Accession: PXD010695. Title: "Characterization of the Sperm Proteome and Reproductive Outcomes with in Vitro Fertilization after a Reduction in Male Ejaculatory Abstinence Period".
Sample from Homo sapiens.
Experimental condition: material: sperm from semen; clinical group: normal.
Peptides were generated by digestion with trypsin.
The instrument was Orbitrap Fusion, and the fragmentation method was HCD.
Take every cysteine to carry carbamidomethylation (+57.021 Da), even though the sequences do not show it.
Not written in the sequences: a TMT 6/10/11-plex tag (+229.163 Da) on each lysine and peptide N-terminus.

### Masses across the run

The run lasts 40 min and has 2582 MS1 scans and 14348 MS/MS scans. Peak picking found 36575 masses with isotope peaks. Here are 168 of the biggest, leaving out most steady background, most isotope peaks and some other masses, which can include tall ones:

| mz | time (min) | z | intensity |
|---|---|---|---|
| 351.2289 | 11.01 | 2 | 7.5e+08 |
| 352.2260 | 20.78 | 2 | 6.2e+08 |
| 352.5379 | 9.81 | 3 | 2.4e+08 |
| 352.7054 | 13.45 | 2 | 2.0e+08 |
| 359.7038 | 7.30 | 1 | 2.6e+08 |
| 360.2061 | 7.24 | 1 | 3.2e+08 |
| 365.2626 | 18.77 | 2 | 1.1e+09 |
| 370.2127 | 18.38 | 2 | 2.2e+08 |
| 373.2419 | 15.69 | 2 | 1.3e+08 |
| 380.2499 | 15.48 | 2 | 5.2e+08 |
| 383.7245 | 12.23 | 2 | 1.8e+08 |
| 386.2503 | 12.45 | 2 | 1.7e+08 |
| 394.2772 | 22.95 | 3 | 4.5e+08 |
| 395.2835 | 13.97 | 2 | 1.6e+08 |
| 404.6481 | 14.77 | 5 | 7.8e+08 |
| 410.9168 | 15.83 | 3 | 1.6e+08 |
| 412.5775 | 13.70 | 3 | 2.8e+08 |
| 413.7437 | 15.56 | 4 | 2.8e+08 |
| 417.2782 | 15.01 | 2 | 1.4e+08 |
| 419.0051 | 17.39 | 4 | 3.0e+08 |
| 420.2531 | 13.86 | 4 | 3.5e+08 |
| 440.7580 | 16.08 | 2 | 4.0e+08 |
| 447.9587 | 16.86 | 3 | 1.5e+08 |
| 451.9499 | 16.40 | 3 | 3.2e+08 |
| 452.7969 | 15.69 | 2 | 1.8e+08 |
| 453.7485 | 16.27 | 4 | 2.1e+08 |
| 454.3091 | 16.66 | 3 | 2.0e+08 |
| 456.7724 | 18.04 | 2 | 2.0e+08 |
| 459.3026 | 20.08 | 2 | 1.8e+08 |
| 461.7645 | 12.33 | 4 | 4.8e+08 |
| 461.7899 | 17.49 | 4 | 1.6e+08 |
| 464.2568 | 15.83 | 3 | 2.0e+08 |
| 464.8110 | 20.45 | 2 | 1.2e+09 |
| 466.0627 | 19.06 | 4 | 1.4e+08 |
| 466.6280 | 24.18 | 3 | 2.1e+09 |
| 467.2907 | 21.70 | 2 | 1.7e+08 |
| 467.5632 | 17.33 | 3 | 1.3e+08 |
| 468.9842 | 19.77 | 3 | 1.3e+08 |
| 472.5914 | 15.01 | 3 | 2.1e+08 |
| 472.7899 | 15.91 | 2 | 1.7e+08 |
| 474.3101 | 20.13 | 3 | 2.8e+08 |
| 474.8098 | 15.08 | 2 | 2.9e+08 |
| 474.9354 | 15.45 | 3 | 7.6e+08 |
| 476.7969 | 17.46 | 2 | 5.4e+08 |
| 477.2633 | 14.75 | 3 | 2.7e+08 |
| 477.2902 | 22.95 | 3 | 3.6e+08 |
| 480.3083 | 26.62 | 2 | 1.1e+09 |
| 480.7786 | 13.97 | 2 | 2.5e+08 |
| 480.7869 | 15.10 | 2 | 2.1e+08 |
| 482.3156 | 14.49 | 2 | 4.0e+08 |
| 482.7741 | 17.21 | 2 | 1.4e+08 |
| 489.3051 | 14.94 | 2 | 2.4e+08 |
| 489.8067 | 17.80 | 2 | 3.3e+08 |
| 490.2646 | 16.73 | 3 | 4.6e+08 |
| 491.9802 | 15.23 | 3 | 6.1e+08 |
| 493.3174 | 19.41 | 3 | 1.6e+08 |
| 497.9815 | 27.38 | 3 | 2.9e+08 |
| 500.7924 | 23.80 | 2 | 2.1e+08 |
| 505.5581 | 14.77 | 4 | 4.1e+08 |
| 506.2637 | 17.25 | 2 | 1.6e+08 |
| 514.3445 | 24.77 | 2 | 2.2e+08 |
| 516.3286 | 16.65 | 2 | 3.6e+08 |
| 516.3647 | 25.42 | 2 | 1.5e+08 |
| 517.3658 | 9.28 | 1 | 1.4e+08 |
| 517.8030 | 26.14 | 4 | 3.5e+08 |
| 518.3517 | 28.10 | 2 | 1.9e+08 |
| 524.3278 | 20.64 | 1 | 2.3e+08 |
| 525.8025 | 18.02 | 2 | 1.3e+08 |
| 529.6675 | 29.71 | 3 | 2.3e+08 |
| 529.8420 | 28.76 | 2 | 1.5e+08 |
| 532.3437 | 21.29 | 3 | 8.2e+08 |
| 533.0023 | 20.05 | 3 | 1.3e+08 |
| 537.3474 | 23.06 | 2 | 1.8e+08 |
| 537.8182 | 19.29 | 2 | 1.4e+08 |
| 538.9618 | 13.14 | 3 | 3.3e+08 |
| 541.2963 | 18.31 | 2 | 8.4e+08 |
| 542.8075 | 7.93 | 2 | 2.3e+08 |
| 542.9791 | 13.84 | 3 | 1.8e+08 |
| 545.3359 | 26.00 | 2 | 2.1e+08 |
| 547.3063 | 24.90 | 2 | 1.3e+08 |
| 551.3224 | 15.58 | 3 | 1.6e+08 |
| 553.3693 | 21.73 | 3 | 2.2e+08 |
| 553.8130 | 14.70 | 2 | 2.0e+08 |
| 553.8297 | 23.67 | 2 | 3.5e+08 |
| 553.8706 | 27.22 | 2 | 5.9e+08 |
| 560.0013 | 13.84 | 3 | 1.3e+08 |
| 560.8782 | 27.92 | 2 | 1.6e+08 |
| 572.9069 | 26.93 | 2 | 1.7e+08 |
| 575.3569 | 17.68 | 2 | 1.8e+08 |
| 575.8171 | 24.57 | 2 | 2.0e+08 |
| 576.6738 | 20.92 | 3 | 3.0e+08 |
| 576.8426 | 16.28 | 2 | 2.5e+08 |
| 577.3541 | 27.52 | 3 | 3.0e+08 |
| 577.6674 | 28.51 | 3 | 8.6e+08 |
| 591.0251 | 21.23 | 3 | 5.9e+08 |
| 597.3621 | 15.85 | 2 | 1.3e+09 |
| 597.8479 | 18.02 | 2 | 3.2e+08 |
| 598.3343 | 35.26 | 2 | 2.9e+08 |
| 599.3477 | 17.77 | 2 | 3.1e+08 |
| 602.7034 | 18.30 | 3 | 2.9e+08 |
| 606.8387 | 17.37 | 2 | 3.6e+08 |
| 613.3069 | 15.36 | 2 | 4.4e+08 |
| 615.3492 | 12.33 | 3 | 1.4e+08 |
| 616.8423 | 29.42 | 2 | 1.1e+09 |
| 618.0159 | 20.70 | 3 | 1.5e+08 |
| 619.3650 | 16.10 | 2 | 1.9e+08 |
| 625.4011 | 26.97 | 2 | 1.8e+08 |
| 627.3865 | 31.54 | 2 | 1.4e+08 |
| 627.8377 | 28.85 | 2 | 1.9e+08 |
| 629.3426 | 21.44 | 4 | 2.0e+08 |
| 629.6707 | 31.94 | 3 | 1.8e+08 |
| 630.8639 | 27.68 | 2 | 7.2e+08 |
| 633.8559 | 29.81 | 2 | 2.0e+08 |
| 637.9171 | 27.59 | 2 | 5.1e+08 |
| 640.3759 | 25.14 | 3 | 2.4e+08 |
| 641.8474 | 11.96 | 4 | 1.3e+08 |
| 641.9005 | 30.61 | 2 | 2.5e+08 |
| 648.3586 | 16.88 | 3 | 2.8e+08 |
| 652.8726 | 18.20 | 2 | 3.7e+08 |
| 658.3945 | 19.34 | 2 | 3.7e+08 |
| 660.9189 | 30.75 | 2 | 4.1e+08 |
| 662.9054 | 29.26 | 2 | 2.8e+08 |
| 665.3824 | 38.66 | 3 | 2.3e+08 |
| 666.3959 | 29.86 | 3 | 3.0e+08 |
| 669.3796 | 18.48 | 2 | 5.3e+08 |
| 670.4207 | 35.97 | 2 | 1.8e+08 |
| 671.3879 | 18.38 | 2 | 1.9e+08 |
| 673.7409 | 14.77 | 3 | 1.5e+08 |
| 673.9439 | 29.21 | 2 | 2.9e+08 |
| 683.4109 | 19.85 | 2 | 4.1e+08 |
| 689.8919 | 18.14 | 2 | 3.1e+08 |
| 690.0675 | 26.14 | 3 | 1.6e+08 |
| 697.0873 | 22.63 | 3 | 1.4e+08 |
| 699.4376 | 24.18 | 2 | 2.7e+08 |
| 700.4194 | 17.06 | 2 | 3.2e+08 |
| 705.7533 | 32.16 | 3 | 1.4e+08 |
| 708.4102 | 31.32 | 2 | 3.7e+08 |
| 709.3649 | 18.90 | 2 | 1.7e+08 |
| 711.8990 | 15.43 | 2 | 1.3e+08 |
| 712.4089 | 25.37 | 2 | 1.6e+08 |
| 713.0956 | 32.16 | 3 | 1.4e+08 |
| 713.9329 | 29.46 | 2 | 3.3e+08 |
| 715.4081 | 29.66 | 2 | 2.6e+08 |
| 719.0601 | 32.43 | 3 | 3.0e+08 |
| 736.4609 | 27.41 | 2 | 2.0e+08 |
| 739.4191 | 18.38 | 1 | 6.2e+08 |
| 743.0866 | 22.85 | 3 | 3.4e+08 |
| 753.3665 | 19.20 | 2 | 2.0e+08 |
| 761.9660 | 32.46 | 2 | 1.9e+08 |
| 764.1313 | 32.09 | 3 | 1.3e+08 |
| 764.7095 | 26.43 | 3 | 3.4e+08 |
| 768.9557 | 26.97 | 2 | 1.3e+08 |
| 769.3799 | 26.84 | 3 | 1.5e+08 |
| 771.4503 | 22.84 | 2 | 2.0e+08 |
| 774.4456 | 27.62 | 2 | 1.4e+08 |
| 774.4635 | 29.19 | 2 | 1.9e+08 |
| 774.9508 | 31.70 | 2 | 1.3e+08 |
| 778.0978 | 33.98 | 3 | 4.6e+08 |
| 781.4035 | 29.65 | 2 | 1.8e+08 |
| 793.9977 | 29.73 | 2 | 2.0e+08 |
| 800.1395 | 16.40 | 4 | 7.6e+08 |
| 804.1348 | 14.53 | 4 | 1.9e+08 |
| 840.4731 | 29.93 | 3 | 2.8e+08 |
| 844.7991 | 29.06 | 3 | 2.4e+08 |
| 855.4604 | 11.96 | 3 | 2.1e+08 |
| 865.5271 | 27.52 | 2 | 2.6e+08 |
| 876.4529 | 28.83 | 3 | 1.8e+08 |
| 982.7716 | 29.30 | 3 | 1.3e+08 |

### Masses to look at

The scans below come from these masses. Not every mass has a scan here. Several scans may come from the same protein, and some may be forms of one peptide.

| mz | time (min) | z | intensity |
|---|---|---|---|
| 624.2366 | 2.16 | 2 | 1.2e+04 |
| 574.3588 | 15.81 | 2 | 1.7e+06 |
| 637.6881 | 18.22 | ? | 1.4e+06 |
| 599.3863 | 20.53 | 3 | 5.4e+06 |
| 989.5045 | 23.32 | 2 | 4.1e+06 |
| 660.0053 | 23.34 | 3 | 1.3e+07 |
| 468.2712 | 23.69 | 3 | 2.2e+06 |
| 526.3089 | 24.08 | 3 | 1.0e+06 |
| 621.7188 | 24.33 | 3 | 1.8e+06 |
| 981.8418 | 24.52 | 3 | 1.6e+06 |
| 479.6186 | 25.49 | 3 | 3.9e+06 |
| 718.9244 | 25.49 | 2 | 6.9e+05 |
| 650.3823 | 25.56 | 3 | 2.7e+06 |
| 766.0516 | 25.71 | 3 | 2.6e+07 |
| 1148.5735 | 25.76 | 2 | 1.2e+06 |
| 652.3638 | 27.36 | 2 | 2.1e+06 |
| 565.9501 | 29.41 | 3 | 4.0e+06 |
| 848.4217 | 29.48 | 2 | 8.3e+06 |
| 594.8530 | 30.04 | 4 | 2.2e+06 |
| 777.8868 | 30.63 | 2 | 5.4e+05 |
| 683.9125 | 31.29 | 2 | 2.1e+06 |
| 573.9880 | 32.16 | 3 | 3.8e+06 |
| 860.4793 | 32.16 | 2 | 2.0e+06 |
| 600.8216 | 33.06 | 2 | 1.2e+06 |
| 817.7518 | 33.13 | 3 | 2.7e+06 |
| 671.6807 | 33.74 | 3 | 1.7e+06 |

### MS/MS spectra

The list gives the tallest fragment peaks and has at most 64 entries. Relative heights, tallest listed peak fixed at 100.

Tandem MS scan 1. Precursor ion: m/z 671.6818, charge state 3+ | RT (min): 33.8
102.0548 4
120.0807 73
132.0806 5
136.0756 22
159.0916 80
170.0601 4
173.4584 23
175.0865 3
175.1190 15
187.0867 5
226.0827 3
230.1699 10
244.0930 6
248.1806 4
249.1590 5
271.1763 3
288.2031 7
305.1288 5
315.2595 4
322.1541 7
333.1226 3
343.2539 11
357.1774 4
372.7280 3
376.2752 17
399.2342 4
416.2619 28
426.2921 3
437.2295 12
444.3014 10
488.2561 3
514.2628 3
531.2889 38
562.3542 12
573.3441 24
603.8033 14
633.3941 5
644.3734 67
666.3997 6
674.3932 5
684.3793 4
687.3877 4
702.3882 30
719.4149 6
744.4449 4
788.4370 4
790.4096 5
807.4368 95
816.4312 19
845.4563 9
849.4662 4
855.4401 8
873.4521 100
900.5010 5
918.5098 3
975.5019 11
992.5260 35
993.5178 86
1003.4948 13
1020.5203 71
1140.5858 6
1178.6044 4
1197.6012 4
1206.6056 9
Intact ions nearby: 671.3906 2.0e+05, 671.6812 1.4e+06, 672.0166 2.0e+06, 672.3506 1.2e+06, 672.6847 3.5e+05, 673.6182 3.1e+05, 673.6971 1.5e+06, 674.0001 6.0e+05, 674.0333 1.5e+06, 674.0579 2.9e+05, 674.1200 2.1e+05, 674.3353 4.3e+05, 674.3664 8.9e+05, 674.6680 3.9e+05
Interpretation: LTEENGFWYLDQIR
Probability: 0.99
Protein: Arylamine N-acetyltransferase 1 (NAT1, P18440)
Matched peaks:
E immonium 102.0548
F immonium 120.0807
Y immonium 136.0756
W immonium 159.0916
y1 175.1190
EN-H2O internal 226.0827
whole tag 230.1699
EN internal 244.0930
y2-NH3 271.1763
y2 288.2031
a1 315.2595
b1 343.2539
LDQ internal 357.1774
y3-NH3 399.2342
y3 416.2619
b2-H2O 426.2921
b2 444.3014
y7-H2O 2+ 488.2561
y4-NH3 514.2628
y4 531.2889
b3 573.3441
y5 644.3734
a4 674.3932
b4-H2O 684.3793
b4 702.3882
a5 788.4370
y6-NH3 790.4096
y6 807.4368
b5 816.4312
a6 845.4563
b6-H2O 855.4401
b6 873.4521
y7-H2O 975.5019
a7 992.5260
y7 993.5178
b7-NH3 1003.4948
b7 1020.5203
y8 1140.5858
a8 1178.6044
y9 1197.6012
b8 1206.6056

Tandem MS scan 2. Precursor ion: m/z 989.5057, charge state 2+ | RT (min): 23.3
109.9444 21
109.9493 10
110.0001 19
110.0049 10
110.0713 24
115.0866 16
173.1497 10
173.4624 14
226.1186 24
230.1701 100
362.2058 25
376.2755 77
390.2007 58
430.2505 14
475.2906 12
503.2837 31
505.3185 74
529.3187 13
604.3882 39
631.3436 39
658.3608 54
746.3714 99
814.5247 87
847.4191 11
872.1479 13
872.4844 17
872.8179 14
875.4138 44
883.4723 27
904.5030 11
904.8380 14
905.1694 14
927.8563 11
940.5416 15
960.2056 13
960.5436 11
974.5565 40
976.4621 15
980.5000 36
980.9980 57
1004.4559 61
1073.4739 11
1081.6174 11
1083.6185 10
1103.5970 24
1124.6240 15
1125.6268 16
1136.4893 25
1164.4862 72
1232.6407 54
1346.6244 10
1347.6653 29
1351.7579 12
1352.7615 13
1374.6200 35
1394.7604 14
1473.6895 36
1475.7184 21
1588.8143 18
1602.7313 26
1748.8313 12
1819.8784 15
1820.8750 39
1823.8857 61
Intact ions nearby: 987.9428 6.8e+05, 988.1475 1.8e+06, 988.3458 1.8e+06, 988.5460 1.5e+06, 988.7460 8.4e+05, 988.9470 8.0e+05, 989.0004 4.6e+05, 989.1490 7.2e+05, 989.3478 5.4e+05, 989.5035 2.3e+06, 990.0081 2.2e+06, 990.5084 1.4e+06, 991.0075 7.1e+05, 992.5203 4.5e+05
Interpretation: CLQDEECPLVEK
Probability: 0.99
Protein: WAP four-disulfide core domain protein 8 (WFDC8, Q8IUA0)
Matched peaks:
whole tag 230.1701
a1 362.2058
y1 376.2755
b1 390.2007
a2 475.2906
b2 503.2837
y2 505.3185
y3 604.3882
b3 631.3436
b4 746.3714
y5 814.5247
a5 847.4191
b5 875.4138
y6 974.5565
a6 976.4621
precursor-H2O 2+ 980.5000
precursor-NH3 2+ 980.9980
b6 1004.4559
y7 1103.5970
a7 1136.4893
b7 1164.4862
y8 1232.6407
a9 1346.6244
y9 1347.6653
b9 1374.6200
b10 1473.6895
y10 1475.7184
y11 1588.8143
b11 1602.7313

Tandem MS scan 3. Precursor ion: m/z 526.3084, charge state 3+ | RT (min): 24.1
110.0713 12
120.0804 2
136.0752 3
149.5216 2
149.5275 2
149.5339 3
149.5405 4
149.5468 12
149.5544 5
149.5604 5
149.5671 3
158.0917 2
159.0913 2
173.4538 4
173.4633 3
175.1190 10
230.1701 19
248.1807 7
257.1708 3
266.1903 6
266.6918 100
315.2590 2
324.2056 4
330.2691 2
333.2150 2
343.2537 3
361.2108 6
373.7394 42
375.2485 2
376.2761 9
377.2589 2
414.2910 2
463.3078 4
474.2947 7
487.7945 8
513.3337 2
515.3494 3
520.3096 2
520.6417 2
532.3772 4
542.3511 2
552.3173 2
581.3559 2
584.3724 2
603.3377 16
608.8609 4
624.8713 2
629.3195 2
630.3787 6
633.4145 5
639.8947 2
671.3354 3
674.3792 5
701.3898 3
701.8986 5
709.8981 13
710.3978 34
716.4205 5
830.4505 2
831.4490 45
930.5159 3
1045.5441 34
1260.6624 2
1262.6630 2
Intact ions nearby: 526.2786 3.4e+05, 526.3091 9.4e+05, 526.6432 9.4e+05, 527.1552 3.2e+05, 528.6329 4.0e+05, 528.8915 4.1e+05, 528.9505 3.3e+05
Interpretation: MLELDVDKR
Probability: 0.99
Protein: Mitogen-activated protein kinase 13 (MAPK13, O15264)
Matched peaks:
y1-NH3 158.0917
y1 175.1190
whole tag 230.1701
y2 2+ 266.6918
y3 2+ 324.2056
a1 333.2150
b1 361.2108
y4 2+ 373.7394
b2 474.2947
y6 2+ 487.7945
y2-NH3 515.3494
precursor-H2O 3+ 520.3096
precursor-H2O 3+ iso1 520.6417
y2 532.3772
y7 2+ 552.3173
b3 603.3377
y8 2+ 608.8609
y3-NH3 630.3787
b8 2+ 701.8986
b4 716.4205
b5 831.4490
b6 930.5159
b7 1045.5441

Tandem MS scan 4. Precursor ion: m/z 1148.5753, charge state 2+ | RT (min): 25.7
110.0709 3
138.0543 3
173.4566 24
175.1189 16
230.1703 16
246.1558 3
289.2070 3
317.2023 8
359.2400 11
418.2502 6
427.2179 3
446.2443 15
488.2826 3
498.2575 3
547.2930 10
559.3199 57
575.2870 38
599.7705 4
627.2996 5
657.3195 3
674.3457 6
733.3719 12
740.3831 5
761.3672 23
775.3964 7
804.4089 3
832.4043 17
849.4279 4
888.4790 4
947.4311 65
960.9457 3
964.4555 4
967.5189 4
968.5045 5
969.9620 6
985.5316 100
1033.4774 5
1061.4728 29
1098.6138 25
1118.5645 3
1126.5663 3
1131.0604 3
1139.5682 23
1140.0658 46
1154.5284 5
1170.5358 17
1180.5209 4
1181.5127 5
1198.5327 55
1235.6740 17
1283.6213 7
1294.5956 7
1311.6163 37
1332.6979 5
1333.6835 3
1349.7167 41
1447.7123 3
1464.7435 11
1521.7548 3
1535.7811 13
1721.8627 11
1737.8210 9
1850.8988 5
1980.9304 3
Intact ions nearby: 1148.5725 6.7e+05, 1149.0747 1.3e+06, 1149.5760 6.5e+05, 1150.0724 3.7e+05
Interpretation: SEEWADNHLPLTDAELAR
Probability: 0.99
Protein: Perilipin-3 (PLIN3, O60664)
Matched peaks:
H immonium 110.0709
y1 175.1189
whole tag 230.1703
y2 246.1558
a1 289.2070
b1 317.2023
y3 359.2400
a2 418.2502
PLTD internal 427.2179
b2 446.2443
y4 488.2826
PLTDA internal 498.2575
a3 547.2930
y5 559.3199
b3 575.2870
PLTDAE internal 627.2996
y6-NH3 657.3195
y6 674.3457
a4 733.3719
b4 761.3672
y7 775.3964
a5 804.4089
b5 832.4043
y8 888.4790
b6 947.4311
b15-NH3 2+ 960.9457
y9-H2O 967.5189
y9-NH3 968.5045
y9 985.5316
a7 1033.4774
b7 1061.4728
y10 1098.6138
precursor-H2O 2+ 1139.5682
precursor-NH3 2+ 1140.0658
a8 1170.5358
b8-H2O 1180.5209
b8-NH3 1181.5127
b8 1198.5327
y11 1235.6740
a9 1283.6213
b9-NH3 1294.5956
b9 1311.6163
y12-NH3 1332.6979
y12 1349.7167
y13-NH3 1447.7123
y13 1464.7435
b11 1521.7548
y14 1535.7811
y15 1721.8627
b13 1737.8210
y16 1850.8988

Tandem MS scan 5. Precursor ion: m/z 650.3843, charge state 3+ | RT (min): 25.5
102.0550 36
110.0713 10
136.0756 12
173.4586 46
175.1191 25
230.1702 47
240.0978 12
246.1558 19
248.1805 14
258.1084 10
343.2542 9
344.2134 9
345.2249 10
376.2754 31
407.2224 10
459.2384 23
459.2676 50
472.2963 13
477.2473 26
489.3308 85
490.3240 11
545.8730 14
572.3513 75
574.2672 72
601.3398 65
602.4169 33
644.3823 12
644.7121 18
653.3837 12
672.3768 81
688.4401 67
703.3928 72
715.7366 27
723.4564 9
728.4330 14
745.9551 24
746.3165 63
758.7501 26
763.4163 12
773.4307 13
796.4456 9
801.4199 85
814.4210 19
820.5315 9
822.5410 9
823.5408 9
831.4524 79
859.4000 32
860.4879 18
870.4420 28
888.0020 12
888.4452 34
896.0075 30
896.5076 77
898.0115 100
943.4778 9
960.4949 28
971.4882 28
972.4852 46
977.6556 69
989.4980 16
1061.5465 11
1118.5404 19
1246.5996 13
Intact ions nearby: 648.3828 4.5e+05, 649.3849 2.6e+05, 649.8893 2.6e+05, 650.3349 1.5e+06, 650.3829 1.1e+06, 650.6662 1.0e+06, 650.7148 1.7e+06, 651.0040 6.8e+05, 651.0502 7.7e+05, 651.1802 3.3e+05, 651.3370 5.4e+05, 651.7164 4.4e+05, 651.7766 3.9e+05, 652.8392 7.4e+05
Interpretation: NDN[+0.9840]GDLLPFKK
Probability: 0.99
Protein: 1-acyl-sn-glycerol-3-phosphate acyltransferase beta (AGPAT2, O15120)
Matched peaks:
whole tag 230.1702
b1 344.2134
y1 376.2754
b2 459.2384
y4 2+ 489.3308
y5 2+ 545.8730
b3 574.2672
y6 2+ 602.4169
precursor-H2O 3+ 644.3823
precursor-NH3 3+ 644.7121
y8 2+ 688.4401
y9 2+ 745.9551
b5 746.3165
b6 859.4000
b7 972.4852
y4 977.6556

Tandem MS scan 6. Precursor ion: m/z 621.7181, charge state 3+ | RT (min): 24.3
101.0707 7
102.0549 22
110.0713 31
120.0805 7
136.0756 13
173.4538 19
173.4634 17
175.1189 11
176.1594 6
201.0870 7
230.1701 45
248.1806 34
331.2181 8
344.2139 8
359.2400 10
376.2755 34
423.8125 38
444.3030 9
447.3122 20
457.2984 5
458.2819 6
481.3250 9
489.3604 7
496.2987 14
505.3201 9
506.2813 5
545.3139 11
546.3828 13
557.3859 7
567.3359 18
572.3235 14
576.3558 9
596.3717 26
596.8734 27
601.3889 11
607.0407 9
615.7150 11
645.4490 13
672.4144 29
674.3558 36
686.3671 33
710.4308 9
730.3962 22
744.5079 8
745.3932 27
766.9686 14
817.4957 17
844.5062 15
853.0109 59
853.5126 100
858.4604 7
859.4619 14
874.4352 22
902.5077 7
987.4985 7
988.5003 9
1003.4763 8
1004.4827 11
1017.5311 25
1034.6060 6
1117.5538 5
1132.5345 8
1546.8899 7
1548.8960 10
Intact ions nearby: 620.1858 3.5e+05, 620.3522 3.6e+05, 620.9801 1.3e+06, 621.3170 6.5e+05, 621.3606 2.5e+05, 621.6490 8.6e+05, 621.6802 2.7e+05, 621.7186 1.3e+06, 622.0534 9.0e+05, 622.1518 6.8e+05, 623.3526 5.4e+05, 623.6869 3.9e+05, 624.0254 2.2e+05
Interpretation: TLLDTEDKLK
Probability: 0.99
Protein: CAP-Gly domain-containing linker protein 1 (CLIP1, P30622)
Matched peaks:
E immonium 102.0549
whole tag 230.1701
b1 331.2181
y1 376.2755
y3 2+ 423.8125
b2 444.3030
y4 2+ 481.3250
y2 489.3604
b3 557.3859
y6 2+ 596.3717
y6 2+ iso1 596.8734
precursor-H2O 3+ 615.7150
b4 672.4144
y8 2+ 710.4308
y9 2+ 766.9686
b6 902.5077
b7 1017.5311

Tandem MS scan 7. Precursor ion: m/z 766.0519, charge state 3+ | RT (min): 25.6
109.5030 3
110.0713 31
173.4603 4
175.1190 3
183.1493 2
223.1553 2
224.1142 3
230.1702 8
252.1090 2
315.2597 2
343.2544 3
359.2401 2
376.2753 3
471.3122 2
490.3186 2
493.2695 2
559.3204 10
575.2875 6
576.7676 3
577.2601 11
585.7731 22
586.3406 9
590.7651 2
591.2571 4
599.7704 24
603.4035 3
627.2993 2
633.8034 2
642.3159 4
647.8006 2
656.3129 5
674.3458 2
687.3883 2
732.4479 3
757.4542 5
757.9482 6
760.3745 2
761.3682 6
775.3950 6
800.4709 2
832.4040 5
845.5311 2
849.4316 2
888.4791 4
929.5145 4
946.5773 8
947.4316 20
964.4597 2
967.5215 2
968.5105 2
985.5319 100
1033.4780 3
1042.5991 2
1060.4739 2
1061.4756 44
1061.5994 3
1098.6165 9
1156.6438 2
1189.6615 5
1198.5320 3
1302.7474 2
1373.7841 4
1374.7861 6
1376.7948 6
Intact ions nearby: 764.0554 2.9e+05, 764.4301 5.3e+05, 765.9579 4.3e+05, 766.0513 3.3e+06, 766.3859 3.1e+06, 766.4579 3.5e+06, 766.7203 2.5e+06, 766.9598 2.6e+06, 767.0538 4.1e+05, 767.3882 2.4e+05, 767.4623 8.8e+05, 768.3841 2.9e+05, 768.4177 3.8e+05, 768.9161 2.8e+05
The same neutral mass as scan 4, at another charge and at about the same time. The peaks in common include scan 4's y1, y3, y5, y6, y7, y8, y9 and y10.
Interpretation: SEEWADNHLPLTDAELAR
Probability: 0.99
Protein: Perilipin-3 (PLIN3, O60664)
Matched peaks:
H immonium 110.0713
y1 175.1190
NH-CO internal 224.1142
whole tag 230.1702
NH internal 252.1090
y3 359.2401
y9 2+ 493.2695
y5 559.3204
b3 575.2875
b8-H2O 2+ 590.7651
b8-NH3 2+ 591.2571
b8 2+ 599.7704
PLTDAE internal 627.2993
b9-NH3 2+ 647.8006
b9 2+ 656.3129
y6 674.3458
precursor-NH3 3+ 760.3745
b4 761.3682
y7 775.3950
b5 832.4040
y8 888.4791
b6 947.4316
y9-H2O 967.5215
y9-NH3 968.5105
y9 985.5319
a7 1033.4780
b7 1061.4756
y10 1098.6165
b8 1198.5320

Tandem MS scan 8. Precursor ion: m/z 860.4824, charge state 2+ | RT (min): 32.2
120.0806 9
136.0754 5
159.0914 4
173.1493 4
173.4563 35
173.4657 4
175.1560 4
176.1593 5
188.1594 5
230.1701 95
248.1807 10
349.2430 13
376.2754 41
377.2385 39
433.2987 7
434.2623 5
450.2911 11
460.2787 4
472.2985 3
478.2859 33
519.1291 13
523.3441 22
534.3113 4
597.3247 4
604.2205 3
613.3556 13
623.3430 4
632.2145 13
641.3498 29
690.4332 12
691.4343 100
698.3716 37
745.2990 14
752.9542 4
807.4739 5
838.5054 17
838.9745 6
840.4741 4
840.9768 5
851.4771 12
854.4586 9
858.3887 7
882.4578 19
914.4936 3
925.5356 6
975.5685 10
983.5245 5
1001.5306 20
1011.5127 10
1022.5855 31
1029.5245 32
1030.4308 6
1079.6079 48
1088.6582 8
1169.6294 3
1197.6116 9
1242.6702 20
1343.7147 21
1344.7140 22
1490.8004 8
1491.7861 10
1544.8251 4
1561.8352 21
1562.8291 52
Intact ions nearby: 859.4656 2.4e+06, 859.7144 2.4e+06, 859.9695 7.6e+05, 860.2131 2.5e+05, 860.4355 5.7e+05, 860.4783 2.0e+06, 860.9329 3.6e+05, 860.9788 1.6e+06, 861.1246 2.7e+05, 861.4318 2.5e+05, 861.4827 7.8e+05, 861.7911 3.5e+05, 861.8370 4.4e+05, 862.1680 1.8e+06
Interpretation: FTYGPSFPAFK
Probability: 0.99
Protein: Ral GTPase-activating protein subunit beta (RALGAPB, Q86X10)
Matched peaks:
F immonium 120.0806
Y immonium 136.0754
whole tag 230.1701
a1 349.2430
y1 376.2754
b1 377.2385
a2 450.2911
b2-H2O 460.2787
b2 478.2859
y2 523.3441
a3 613.3556
b3-H2O 623.3430
b3 641.3498
y4 691.4343
b4 698.3716
y5 838.5054
precursor-H2O 2+ 851.4771
a6 854.4586
b6 882.4578
y6 925.5356
a7 1001.5306
b7-H2O 1011.5127
y7 1022.5855
b7 1029.5245
y8 1079.6079
b9 1197.6116
y9 1242.6702
y10 1343.7147
y10 iso1 1344.7140

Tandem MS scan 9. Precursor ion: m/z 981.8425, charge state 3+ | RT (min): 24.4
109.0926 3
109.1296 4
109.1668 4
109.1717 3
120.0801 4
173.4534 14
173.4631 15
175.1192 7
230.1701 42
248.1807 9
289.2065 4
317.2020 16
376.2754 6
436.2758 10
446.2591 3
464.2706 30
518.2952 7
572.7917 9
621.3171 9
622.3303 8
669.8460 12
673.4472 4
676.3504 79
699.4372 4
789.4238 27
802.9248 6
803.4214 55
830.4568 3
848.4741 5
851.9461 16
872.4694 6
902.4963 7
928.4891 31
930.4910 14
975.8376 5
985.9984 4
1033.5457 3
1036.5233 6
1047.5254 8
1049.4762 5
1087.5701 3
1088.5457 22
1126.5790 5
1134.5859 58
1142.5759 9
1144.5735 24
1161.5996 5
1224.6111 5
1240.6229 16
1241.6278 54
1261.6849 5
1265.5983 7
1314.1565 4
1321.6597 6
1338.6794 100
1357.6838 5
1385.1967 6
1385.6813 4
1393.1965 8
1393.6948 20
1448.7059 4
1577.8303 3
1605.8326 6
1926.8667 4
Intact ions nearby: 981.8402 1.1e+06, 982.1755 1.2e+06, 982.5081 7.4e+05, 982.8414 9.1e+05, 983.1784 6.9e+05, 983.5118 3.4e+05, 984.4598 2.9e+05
Interpretation: SFPDPVTDCKPPPPAQEFQTAR
Probability: 0.99
Protein: Ral GTPase-activating protein subunit beta (RALGAPB, Q86X10)
Matched peaks:
F immonium 120.0801
y1 175.1192
whole tag 230.1701
a1 289.2065
b1 317.2020
a2 436.2758
b2-H2O 446.2591
b2 464.2706
CK internal 518.2952
y10 2+ 572.7917
y11 2+ 621.3171
y5 622.3303
y12 2+ 669.8460
b4 676.3504
b10 2+ 803.4214
y13 2+ 848.4741
b11 2+ 851.9461
b6 872.4694
y14 2+ 928.4891
PVTDCK internal 930.4910
precursor-H2O 3+ 975.8376
y15 2+ 985.9984
y16 2+ 1036.5233
y9 1047.5254
b8 1088.5457
y18 2+ 1134.5859
y10 1144.5735
b17 2+ 1161.5996
y11-NH3 1224.6111
y20 2+ 1240.6229
y11 1241.6278
y21 2+ 1314.1565
y12-NH3 1321.6597
y12 1338.6794
b21 2+ 1385.1967
a10 1577.8303
b10 1605.8326

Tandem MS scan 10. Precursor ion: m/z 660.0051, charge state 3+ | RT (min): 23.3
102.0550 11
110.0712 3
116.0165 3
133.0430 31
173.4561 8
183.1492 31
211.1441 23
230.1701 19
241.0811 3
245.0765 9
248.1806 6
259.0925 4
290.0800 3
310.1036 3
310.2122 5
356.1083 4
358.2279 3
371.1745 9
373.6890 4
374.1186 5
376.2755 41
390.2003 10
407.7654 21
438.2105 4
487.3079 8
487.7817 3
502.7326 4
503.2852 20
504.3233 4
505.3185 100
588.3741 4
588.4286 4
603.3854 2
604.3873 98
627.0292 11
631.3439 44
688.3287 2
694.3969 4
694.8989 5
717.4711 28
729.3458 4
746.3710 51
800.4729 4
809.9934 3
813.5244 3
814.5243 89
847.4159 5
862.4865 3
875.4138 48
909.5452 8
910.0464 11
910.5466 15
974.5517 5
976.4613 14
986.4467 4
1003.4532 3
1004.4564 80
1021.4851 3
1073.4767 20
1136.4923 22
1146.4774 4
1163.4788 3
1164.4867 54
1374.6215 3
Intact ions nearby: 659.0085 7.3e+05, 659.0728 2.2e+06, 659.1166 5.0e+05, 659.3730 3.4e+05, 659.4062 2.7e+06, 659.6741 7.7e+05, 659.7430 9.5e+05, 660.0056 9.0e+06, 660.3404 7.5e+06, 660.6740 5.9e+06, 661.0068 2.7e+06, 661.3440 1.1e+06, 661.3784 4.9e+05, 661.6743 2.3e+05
Same neutral mass as scan 2, in a different charge state and at about the same time. Shared peaks include scan 2's b6, b7, b9, y1, y2, y3, y5 and y6.
Interpretation: CLQDEECPLVEK
Probability: 0.99
Protein: WAP four-disulfide core domain protein 8 (WFDC8, Q8IUA0)
Matched peaks:
E immonium 102.0550
C(cam) immonium 133.0430
PL-CO internal 183.1492
PL internal 211.1441
whole tag 230.1701
EE-H2O internal 241.0811
DE internal 245.0765
EE internal 259.0925
EC internal 290.0800
PLV internal 310.2122
DEE-H2O internal 356.1083
CPL internal 371.1745
DEE internal 374.1186
y1 376.2755
b1 390.2003
y5 2+ 407.7654
y2-H2O 487.3079
y6 2+ 487.7817
b2 503.2852
y2 505.3185
y3 604.3873
b3 631.3439
y4 717.4711
b4-NH3 729.3458
b4 746.3710
y5 814.5243
a5 847.4159
b5 875.4138
y6 974.5517
a6 976.4613
b6-H2O 986.4467
b6 1004.4564
a7 1136.4923
b7-H2O 1146.4774
b7 1164.4867
b9 1374.6215

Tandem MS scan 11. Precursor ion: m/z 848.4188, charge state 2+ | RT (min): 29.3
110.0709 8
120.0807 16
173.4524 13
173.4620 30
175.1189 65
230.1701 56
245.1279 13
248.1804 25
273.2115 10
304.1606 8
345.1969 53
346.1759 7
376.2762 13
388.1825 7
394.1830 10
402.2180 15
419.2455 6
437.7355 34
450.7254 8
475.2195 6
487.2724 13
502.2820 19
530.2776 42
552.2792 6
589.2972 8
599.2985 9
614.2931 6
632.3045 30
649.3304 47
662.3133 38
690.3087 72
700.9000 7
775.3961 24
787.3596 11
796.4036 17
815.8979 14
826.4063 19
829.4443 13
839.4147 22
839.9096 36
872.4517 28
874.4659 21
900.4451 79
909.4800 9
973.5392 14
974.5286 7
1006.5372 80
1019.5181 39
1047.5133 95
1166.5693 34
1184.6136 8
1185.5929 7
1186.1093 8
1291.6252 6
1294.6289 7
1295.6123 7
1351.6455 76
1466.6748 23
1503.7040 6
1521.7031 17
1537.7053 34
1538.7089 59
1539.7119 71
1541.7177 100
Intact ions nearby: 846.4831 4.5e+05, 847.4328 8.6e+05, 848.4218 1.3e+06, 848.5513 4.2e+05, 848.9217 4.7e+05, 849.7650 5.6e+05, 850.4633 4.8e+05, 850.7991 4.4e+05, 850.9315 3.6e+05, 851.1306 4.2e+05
Interpretation: DGQCPLFPFTER
Probability: 0.99
Protein: WAP four-disulfide core domain protein 8 (WFDC8, Q8IUA0)
Matched peaks:
F immonium 120.0807
y1 175.1189
whole tag 230.1701
FP internal 245.1279
y2 304.1606
b1 345.1969
PFT internal 346.1759
y3-NH3 388.1825
b2 402.2180
PFTE internal 475.2195
a3 502.2820
b3 530.2776
y4 552.2792
y5-NH3 632.3045
y5 649.3304
a4 662.3133
b4 690.3087
b5 787.3596
y6 796.4036
precursor-H2O 2+ 839.4147
precursor-NH3 2+ 839.9096
a6 872.4517
b6 900.4451
y7 909.4800
y8 1006.5372
a7 1019.5181
b7 1047.5133
y9 1166.5693
b9 1291.6252
y10 1294.6289
y11 1351.6455
b11-H2O 1503.7040

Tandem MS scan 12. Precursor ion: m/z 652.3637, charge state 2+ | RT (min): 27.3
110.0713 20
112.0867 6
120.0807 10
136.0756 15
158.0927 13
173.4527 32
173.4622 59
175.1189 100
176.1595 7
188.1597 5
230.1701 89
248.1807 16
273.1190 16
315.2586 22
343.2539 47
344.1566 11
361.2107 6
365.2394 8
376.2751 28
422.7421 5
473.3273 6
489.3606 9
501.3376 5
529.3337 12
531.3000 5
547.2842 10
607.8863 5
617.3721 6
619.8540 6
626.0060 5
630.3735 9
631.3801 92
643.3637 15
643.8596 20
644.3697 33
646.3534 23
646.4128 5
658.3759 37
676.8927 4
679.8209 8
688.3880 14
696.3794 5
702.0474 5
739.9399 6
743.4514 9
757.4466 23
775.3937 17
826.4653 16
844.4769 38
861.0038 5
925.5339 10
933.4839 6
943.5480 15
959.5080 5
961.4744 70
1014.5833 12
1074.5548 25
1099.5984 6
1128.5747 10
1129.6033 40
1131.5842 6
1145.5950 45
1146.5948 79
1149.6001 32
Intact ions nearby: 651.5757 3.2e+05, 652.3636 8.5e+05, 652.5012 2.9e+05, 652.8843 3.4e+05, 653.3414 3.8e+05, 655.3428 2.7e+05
Interpretation: LWEVSVADR
Probability: 0.99
Protein: NF-kappa-B inhibitor-interacting Ras-like protein 2 (NKIRAS2, Q9NYR9)
Matched peaks:
R-NH3 immonium 112.0867
y1-NH3 158.0927
y1 175.1189
whole tag 230.1701
y2-NH3 273.1190
a1 315.2586
b1 343.2539
y3-NH3 344.1566
a2 501.3376
b2 529.3337
y5 547.2842
precursor-H2O 2+ 643.3637
precursor-H2O 2+ iso1 643.8596
y6 646.3534
b3 658.3759
b4 757.4466
y7 775.3937
b5-H2O 826.4653
b5 844.4769
b6-H2O 925.5339
b6 943.5480
y8 961.4744
b7 1014.5833
b8 1129.6033

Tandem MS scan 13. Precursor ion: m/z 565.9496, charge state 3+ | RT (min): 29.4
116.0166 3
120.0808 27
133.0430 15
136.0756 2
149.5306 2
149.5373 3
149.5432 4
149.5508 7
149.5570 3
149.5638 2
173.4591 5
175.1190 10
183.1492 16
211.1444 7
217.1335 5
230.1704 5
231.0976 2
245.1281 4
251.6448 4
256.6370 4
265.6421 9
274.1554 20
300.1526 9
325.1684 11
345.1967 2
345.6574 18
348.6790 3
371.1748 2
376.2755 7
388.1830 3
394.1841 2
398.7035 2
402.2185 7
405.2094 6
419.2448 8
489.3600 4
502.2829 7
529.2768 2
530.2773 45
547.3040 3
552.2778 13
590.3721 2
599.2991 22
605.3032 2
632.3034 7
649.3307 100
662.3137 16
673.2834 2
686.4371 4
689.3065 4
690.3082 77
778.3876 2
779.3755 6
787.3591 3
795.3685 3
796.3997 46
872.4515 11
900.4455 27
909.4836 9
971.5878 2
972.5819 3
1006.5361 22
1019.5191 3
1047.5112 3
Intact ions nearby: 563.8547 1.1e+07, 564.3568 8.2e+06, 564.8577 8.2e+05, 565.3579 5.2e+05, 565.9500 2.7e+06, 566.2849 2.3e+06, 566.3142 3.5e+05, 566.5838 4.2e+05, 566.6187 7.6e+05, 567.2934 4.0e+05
The same neutral mass as scan 11, in a different charge state and at about the same time. Recurring here: scan 11's b6, b7, y1, y4, y5, y6, y7 and y8.
Interpretation: DGQCPLFPFTER
Probability: 0.99
Protein: WAP four-disulfide core domain protein 8 (WFDC8, Q8IUA0)
Matched peaks:
F immonium 120.0808
C(cam) immonium 133.0430
y1 175.1190
PL-CO internal 183.1492
PL internal 211.1444
FP-CO internal 217.1335
whole tag 230.1704
TE internal 231.0976
FP internal 245.1281
y5 2+ 325.1684
b1 345.1967
CPL internal 371.1748
y3-NH3 388.1830
y6 2+ 398.7035
b2 402.2185
y3 405.2094
a3 502.2829
b3 530.2773
y4 552.2778
y5-NH3 632.3034
y5 649.3307
a4 662.3137
b4-NH3 673.2834
b4 690.3082
y6-H2O 778.3876
y6-NH3 779.3755
b5 787.3591
y6 796.3997
a6 872.4515
b6 900.4455
y7 909.4836
y8 1006.5361
a7 1019.5191
b7 1047.5112

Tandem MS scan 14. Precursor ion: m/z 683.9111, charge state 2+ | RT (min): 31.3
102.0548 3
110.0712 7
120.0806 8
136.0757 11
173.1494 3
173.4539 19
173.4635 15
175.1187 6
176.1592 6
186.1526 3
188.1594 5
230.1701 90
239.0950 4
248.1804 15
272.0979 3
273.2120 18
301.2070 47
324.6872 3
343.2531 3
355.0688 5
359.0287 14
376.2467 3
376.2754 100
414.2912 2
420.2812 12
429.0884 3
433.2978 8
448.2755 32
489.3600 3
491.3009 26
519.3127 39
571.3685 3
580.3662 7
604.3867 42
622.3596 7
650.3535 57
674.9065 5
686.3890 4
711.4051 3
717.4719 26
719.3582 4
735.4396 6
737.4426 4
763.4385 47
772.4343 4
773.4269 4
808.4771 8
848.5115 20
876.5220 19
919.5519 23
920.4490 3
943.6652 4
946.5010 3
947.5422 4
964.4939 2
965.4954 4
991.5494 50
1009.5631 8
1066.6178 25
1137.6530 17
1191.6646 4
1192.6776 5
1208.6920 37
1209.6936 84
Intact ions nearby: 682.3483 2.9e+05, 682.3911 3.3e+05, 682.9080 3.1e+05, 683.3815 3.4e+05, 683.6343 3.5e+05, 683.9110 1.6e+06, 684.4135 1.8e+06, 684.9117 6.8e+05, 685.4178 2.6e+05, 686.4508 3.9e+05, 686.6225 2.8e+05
Interpretation: AFAMIIDK
Probability: 0.99
Protein: Poly(rC)-binding protein 1 (PCBP1, Q15365) (or a close relative)
Matched peaks:
F immonium 120.0806
whole tag 230.1701
a1 273.2120
b1 301.2070
y1 376.2754
a2 420.2812
b2 448.2755
y2 491.3009
b3 519.3127
y3 604.3867
a4 622.3596
b4 650.3535
precursor-H2O 2+ 674.9065
y4 717.4719
a5 735.4396
b5 763.4385
y5 848.5115
b6 876.5220
y6 919.5519
b7 991.5494
y7 1066.6178

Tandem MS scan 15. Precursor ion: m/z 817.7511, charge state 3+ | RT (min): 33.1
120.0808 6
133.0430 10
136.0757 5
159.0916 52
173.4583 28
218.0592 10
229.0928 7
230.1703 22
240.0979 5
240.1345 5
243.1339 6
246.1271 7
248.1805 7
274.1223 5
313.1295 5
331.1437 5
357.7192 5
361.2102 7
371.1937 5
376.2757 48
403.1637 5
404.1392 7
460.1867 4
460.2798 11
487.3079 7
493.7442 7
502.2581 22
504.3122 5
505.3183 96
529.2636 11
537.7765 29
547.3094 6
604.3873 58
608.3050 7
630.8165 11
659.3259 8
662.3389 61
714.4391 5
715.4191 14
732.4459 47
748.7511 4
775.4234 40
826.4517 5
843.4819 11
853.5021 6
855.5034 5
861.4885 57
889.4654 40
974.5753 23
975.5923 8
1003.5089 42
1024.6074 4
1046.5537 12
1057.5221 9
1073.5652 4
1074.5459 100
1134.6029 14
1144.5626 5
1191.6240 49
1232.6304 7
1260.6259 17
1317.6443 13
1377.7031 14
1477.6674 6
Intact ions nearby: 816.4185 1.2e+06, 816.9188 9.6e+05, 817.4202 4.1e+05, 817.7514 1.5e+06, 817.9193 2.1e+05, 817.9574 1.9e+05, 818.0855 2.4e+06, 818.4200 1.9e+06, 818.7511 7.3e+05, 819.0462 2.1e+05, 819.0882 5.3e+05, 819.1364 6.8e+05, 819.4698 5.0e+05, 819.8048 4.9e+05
Interpretation: MVSDINNAWGCLEQVEK
Probability: 0.99
Protein: Alpha-actinin-1 (ACTN1, P12814)
Matched peaks:
C(cam) immonium 133.0430
W immonium 159.0916
GC internal 218.0592
NN internal 229.0928
whole tag 230.1703
LE internal 243.1339
CL-CO internal 246.1271
CL internal 274.1223
GCL internal 331.1437
y4-H2O 2+ 357.7192
b1 361.2102
LEQ internal 371.1937
y1 376.2757
CLE internal 403.1637
WGC internal 404.1392
GCLE internal 460.1867
b2 460.2798
y2-H2O 487.3079
y2 505.3183
b3 547.3094
y3 604.3873
b4 662.3389
y4-H2O 714.4391
y4-NH3 715.4191
y4 732.4459
b5 775.4234
y5-H2O 843.4819
y5 861.4885
b6 889.4654
y6 974.5753
b7 1003.5089
a8 1046.5537
b8-NH3 1057.5221
b8 1074.5459
y7 1134.6029
y8 1191.6240
a9 1232.6304
b9 1260.6259
b10 1317.6443
y9 1377.7031
b11 1477.6674

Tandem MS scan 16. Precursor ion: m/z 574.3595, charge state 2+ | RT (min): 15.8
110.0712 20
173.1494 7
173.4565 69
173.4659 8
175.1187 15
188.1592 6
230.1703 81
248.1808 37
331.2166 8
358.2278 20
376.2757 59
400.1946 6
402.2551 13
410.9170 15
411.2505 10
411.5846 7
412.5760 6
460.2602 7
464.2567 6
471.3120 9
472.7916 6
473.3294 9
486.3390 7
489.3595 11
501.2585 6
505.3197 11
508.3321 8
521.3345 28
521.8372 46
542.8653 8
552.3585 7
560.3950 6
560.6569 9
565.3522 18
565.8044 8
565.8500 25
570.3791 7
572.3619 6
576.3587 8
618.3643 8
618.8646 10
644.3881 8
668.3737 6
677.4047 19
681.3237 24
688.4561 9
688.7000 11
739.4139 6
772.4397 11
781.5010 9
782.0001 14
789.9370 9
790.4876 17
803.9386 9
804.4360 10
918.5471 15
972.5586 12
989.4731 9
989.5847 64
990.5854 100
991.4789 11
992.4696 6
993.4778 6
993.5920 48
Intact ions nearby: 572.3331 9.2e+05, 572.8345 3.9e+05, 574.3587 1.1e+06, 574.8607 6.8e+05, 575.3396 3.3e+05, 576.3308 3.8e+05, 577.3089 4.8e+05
Interpretation: LGATAEK
Probability: 0.60
Matched peaks:
whole tag 230.1703
y1 376.2757
b3 471.3120
y2 505.3197
precursor-H2O 2+ 565.3522
precursor-NH3 2+ 565.8500
b4 572.3619
y3 576.3587
y4 677.4047
b6 772.4397

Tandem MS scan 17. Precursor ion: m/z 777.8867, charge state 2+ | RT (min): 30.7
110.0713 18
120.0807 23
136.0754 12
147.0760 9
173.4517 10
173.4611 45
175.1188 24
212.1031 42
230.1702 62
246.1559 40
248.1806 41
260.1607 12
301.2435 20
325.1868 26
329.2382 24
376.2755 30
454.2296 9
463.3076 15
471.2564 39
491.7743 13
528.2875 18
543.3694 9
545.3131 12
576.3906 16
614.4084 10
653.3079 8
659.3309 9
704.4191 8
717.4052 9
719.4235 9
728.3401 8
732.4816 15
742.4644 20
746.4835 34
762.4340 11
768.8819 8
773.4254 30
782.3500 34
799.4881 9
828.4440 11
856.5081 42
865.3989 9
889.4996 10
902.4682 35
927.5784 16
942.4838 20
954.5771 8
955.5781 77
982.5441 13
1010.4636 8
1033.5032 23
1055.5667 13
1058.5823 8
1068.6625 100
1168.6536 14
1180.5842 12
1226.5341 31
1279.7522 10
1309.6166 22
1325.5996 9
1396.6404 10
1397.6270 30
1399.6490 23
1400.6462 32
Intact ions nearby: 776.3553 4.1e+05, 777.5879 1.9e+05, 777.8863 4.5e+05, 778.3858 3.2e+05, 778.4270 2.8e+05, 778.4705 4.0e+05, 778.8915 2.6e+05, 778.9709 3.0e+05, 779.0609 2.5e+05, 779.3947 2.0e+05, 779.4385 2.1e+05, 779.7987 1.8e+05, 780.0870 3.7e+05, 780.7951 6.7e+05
Interpretation: VSEIDEMFEAR
Probability: 0.99
Protein: Cholesterol transporter ABCA5 (ABCA5, Q8WWZ7)
Matched peaks:
F immonium 120.0807
y1 175.1188
whole tag 230.1702
y2 246.1559
a1 301.2435
b1 329.2382
b3 545.3131
y5 653.3079
precursor-H2O 2+ 768.8819
b5 773.4254
y6 782.3500
b6 902.4682
y8 1010.4636
b7 1033.5032
b8 1180.5842
y10 1226.5341
b9 1309.6166
Further peaks fit a co-eluting peptide: NENLQNLLCGSGAGVISK, charge 3, m/z 778.10; its peaks: y1 376.2755, y2 463.3076, y3 576.3906, y5 732.4816, b5 828.4440, b6 942.4838, b7 1055.5667, b8 1168.6536

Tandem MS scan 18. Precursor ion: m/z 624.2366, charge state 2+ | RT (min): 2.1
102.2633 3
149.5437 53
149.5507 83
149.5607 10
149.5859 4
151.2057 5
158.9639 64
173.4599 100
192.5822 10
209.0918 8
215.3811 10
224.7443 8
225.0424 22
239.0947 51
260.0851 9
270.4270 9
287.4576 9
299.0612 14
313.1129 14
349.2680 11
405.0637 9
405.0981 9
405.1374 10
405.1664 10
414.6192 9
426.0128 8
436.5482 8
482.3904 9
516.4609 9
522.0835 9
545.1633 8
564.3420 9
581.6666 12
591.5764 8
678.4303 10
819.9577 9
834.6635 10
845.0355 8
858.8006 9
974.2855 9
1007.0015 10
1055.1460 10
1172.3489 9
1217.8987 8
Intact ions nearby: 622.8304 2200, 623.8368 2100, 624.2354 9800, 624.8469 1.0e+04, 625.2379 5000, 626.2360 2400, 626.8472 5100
Interpretation: unidentified

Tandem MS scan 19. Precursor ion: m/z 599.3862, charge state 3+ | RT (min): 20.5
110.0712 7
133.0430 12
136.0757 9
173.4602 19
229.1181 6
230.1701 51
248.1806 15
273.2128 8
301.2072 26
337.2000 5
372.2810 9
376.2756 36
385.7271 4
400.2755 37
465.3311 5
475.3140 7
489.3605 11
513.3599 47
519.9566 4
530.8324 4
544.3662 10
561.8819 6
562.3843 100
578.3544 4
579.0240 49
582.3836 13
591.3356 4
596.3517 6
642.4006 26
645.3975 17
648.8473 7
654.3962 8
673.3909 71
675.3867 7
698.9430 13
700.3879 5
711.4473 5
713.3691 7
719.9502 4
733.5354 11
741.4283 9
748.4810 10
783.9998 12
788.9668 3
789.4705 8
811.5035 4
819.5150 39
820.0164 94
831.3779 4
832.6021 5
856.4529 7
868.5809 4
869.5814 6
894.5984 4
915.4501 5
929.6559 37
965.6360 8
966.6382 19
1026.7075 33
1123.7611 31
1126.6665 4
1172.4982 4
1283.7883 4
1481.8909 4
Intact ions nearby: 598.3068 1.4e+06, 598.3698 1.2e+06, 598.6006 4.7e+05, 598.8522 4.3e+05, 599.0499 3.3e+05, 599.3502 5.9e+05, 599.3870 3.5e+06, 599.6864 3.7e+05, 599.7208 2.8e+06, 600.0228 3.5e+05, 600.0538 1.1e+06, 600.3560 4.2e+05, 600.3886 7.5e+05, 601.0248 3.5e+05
Interpretation: AVLCPPPVKK
Probability: 0.99
Protein: Ras-related C3 botulinum toxin substrate 1 (RAC1, P63000) (or a close relative)
Matched peaks:
C(cam) immonium 133.0430
whole tag 230.1701
a1 273.2128
b1 301.2072
a2 372.2810
y1 376.2756
b2 400.2755
y4 2+ 465.3311
b3 513.3599
y6 2+ 562.3843
y7 2+ 642.4006
a4 645.3975
b4 673.3909
y8 2+ 698.9430
y2 733.5354
y9 2+ 748.4810
y3 832.6021
y4 929.6559
y5 1026.7075
y6 1123.7611
y7 1283.7883

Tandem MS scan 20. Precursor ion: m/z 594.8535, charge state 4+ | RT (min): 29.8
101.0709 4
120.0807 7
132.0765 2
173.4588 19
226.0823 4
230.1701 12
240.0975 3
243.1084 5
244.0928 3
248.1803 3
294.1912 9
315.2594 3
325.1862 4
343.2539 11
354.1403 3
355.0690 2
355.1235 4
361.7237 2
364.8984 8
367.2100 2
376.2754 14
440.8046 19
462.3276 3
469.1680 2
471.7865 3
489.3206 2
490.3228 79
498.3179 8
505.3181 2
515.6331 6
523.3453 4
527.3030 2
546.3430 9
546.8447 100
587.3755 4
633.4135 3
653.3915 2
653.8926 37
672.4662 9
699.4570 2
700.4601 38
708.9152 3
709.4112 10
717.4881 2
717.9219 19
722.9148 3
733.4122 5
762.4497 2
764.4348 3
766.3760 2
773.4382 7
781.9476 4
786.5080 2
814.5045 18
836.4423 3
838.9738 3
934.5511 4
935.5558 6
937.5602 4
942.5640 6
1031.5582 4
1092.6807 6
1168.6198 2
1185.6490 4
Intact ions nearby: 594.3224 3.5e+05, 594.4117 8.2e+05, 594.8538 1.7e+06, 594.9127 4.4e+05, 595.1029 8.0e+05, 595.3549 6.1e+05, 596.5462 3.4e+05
Interpretation: LFPLNQQDVPDKFK
Probability: 0.99
Protein: Translation initiation factor eIF2B subunit alpha (EIF2B1, Q14232)
Matched peaks:
Q immonium 101.0709
F immonium 120.0807
whole tag 230.1701
NQ internal 243.1084
QD internal 244.0928
a1 315.2594
PLN internal 325.1862
b1 343.2539
y5 3+ 364.8984
y1 376.2754
y3 2+ 440.8046
a2 462.3276
b2 490.3228
y4 2+ 498.3179
y2 523.3453
y5 2+ 546.8447
b3 587.3755
y7 2+ 653.8926
a4 672.4662
b4 700.4601
y8-H2O 2+ 708.9152
y8-NH3 2+ 709.4112
y8 2+ 717.9219
y9-NH3 2+ 773.4382
y9 2+ 781.9476
a5 786.5080
b5 814.5045
y10 2+ 838.9738
b6 942.5640
y5 1092.6807
b8-NH3 1168.6198
b8 1185.6490

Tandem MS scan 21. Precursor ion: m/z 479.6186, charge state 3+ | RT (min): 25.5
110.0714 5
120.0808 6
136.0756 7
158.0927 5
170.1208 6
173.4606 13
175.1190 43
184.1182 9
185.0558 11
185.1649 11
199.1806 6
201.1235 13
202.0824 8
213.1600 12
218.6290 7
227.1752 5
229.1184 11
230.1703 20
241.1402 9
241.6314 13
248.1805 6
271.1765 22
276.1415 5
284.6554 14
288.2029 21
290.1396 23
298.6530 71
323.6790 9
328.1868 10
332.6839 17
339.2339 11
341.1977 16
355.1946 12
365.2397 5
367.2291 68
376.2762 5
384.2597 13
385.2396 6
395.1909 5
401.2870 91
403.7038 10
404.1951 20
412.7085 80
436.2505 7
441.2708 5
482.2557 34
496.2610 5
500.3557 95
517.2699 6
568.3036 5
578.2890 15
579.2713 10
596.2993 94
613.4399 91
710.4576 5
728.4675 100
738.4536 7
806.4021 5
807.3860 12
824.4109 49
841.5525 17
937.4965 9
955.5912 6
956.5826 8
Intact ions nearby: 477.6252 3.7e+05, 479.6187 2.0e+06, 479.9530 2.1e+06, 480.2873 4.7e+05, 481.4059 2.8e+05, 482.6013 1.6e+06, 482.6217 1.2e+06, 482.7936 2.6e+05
Interpretation: HN[+0.9840]NLDLVIIR
Probability: 0.95
Protein: Isocitrate dehydrogenase [NAD] subunit beta, mitochondrial (IDH3B, O43837)
Matched peaks:
H immonium 110.0714
y1-NH3 158.0927
y1 175.1190
b1 2+ 184.1182
LV-CO internal 185.1649
II-CO internal 199.1806
LD-CO internal 201.1235
LV internal 213.1600
II internal 227.1752
LD internal 229.1184
whole tag 230.1703
b2 2+ 241.6314
y2-NH3 271.1765
y2 288.2029
b3-NH3 2+ 290.1396
b3 2+ 298.6530
DLV internal 328.1868
a1 339.2339
b4 2+ 355.1946
b1 367.2291
y3-NH3 384.2597
y3 401.2870
b5-H2O 2+ 403.7038
b5-NH3 2+ 404.1951
b5 2+ 412.7085
LDLV internal 441.2708
b2 482.2557
y4 500.3557
a3 568.3036
b3-H2O 578.2890
b3-NH3 579.2713
b3 596.2993
y5 613.4399
y6-H2O 710.4576
y6 728.4675
b5-H2O 806.4021
b5-NH3 807.3860
b5 824.4109
y7 841.5525
b6 937.4965
y8 955.5912

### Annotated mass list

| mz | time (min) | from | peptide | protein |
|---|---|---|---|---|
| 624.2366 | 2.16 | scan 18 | unlabelled | - |
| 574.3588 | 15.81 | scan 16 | LGATAEK (uncertain) | - |
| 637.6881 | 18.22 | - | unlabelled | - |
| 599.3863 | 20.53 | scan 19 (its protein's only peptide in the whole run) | AVLCPPPVKK | RAC1 (or a close relative) (rests on one peptide) |
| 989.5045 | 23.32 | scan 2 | CLQDEECPLVEK | WFDC8 |
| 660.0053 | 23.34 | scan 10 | CLQDEECPLVEK | WFDC8 |
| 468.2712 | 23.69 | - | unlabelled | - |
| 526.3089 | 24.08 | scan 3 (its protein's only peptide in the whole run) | MLELDVDKR | MAPK13 (rests on one peptide) |
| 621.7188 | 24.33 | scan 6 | TLLDTEDKLK | CLIP1 |
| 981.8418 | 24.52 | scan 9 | SFPDPVTDCKPPPPAQEFQTAR | RALGAPB |
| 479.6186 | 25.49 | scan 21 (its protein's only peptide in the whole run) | HN[+0.9840]NLDLVIIR | IDH3B (rests on one peptide) |
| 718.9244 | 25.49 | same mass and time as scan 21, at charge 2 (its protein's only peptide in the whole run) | HN[+0.9840]NLDLVIIR | IDH3B (rests on one peptide) |
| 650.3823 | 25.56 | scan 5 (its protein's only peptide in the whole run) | NDN[+0.9840]GDLLPFKK | AGPAT2 (rests on one peptide) |
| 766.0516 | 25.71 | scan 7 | SEEWADNHLPLTDAELAR | PLIN3 |
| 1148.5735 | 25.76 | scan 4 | SEEWADNHLPLTDAELAR | PLIN3 |
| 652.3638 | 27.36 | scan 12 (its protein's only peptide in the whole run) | LWEVSVADR | NKIRAS2 (rests on one peptide) |
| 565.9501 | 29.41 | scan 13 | DGQCPLFPFTER | WFDC8 |
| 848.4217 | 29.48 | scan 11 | DGQCPLFPFTER | WFDC8 |
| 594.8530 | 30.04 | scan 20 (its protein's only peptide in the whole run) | LFPLNQQDVPDKFK | EIF2B1 (rests on one peptide) |
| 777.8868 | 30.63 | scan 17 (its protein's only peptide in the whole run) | VSEIDEMFEAR | ABCA5 (rests on one peptide) |
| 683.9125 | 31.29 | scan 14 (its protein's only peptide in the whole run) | AFAMIIDK | PCBP1 (or a close relative) (rests on one peptide) |
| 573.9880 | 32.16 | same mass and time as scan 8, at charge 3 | FTYGPSFPAFK | RALGAPB |
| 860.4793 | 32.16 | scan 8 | FTYGPSFPAFK | RALGAPB |
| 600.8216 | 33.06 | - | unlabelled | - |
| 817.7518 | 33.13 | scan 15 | MVSDINNAWGCLEQVEK | ACTN1 |
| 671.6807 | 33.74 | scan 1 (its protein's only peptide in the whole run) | LTEENGFWYLDQIR | NAT1 (rests on one peptide) |

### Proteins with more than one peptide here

- Scans 2, 10, 11 and 13: 2 peptides of WAP four-disulfide core domain protein 8 (WFDC8, Q8IUA0). These scans cover residues 151-162 and 216-227 of its 241 residues.
- Scans 8 and 9: 2 peptides of Ral GTPase-activating protein subunit beta (RALGAPB, Q86X10). These scans cover residues 251-261 and 1088-1109 of its 1494 residues.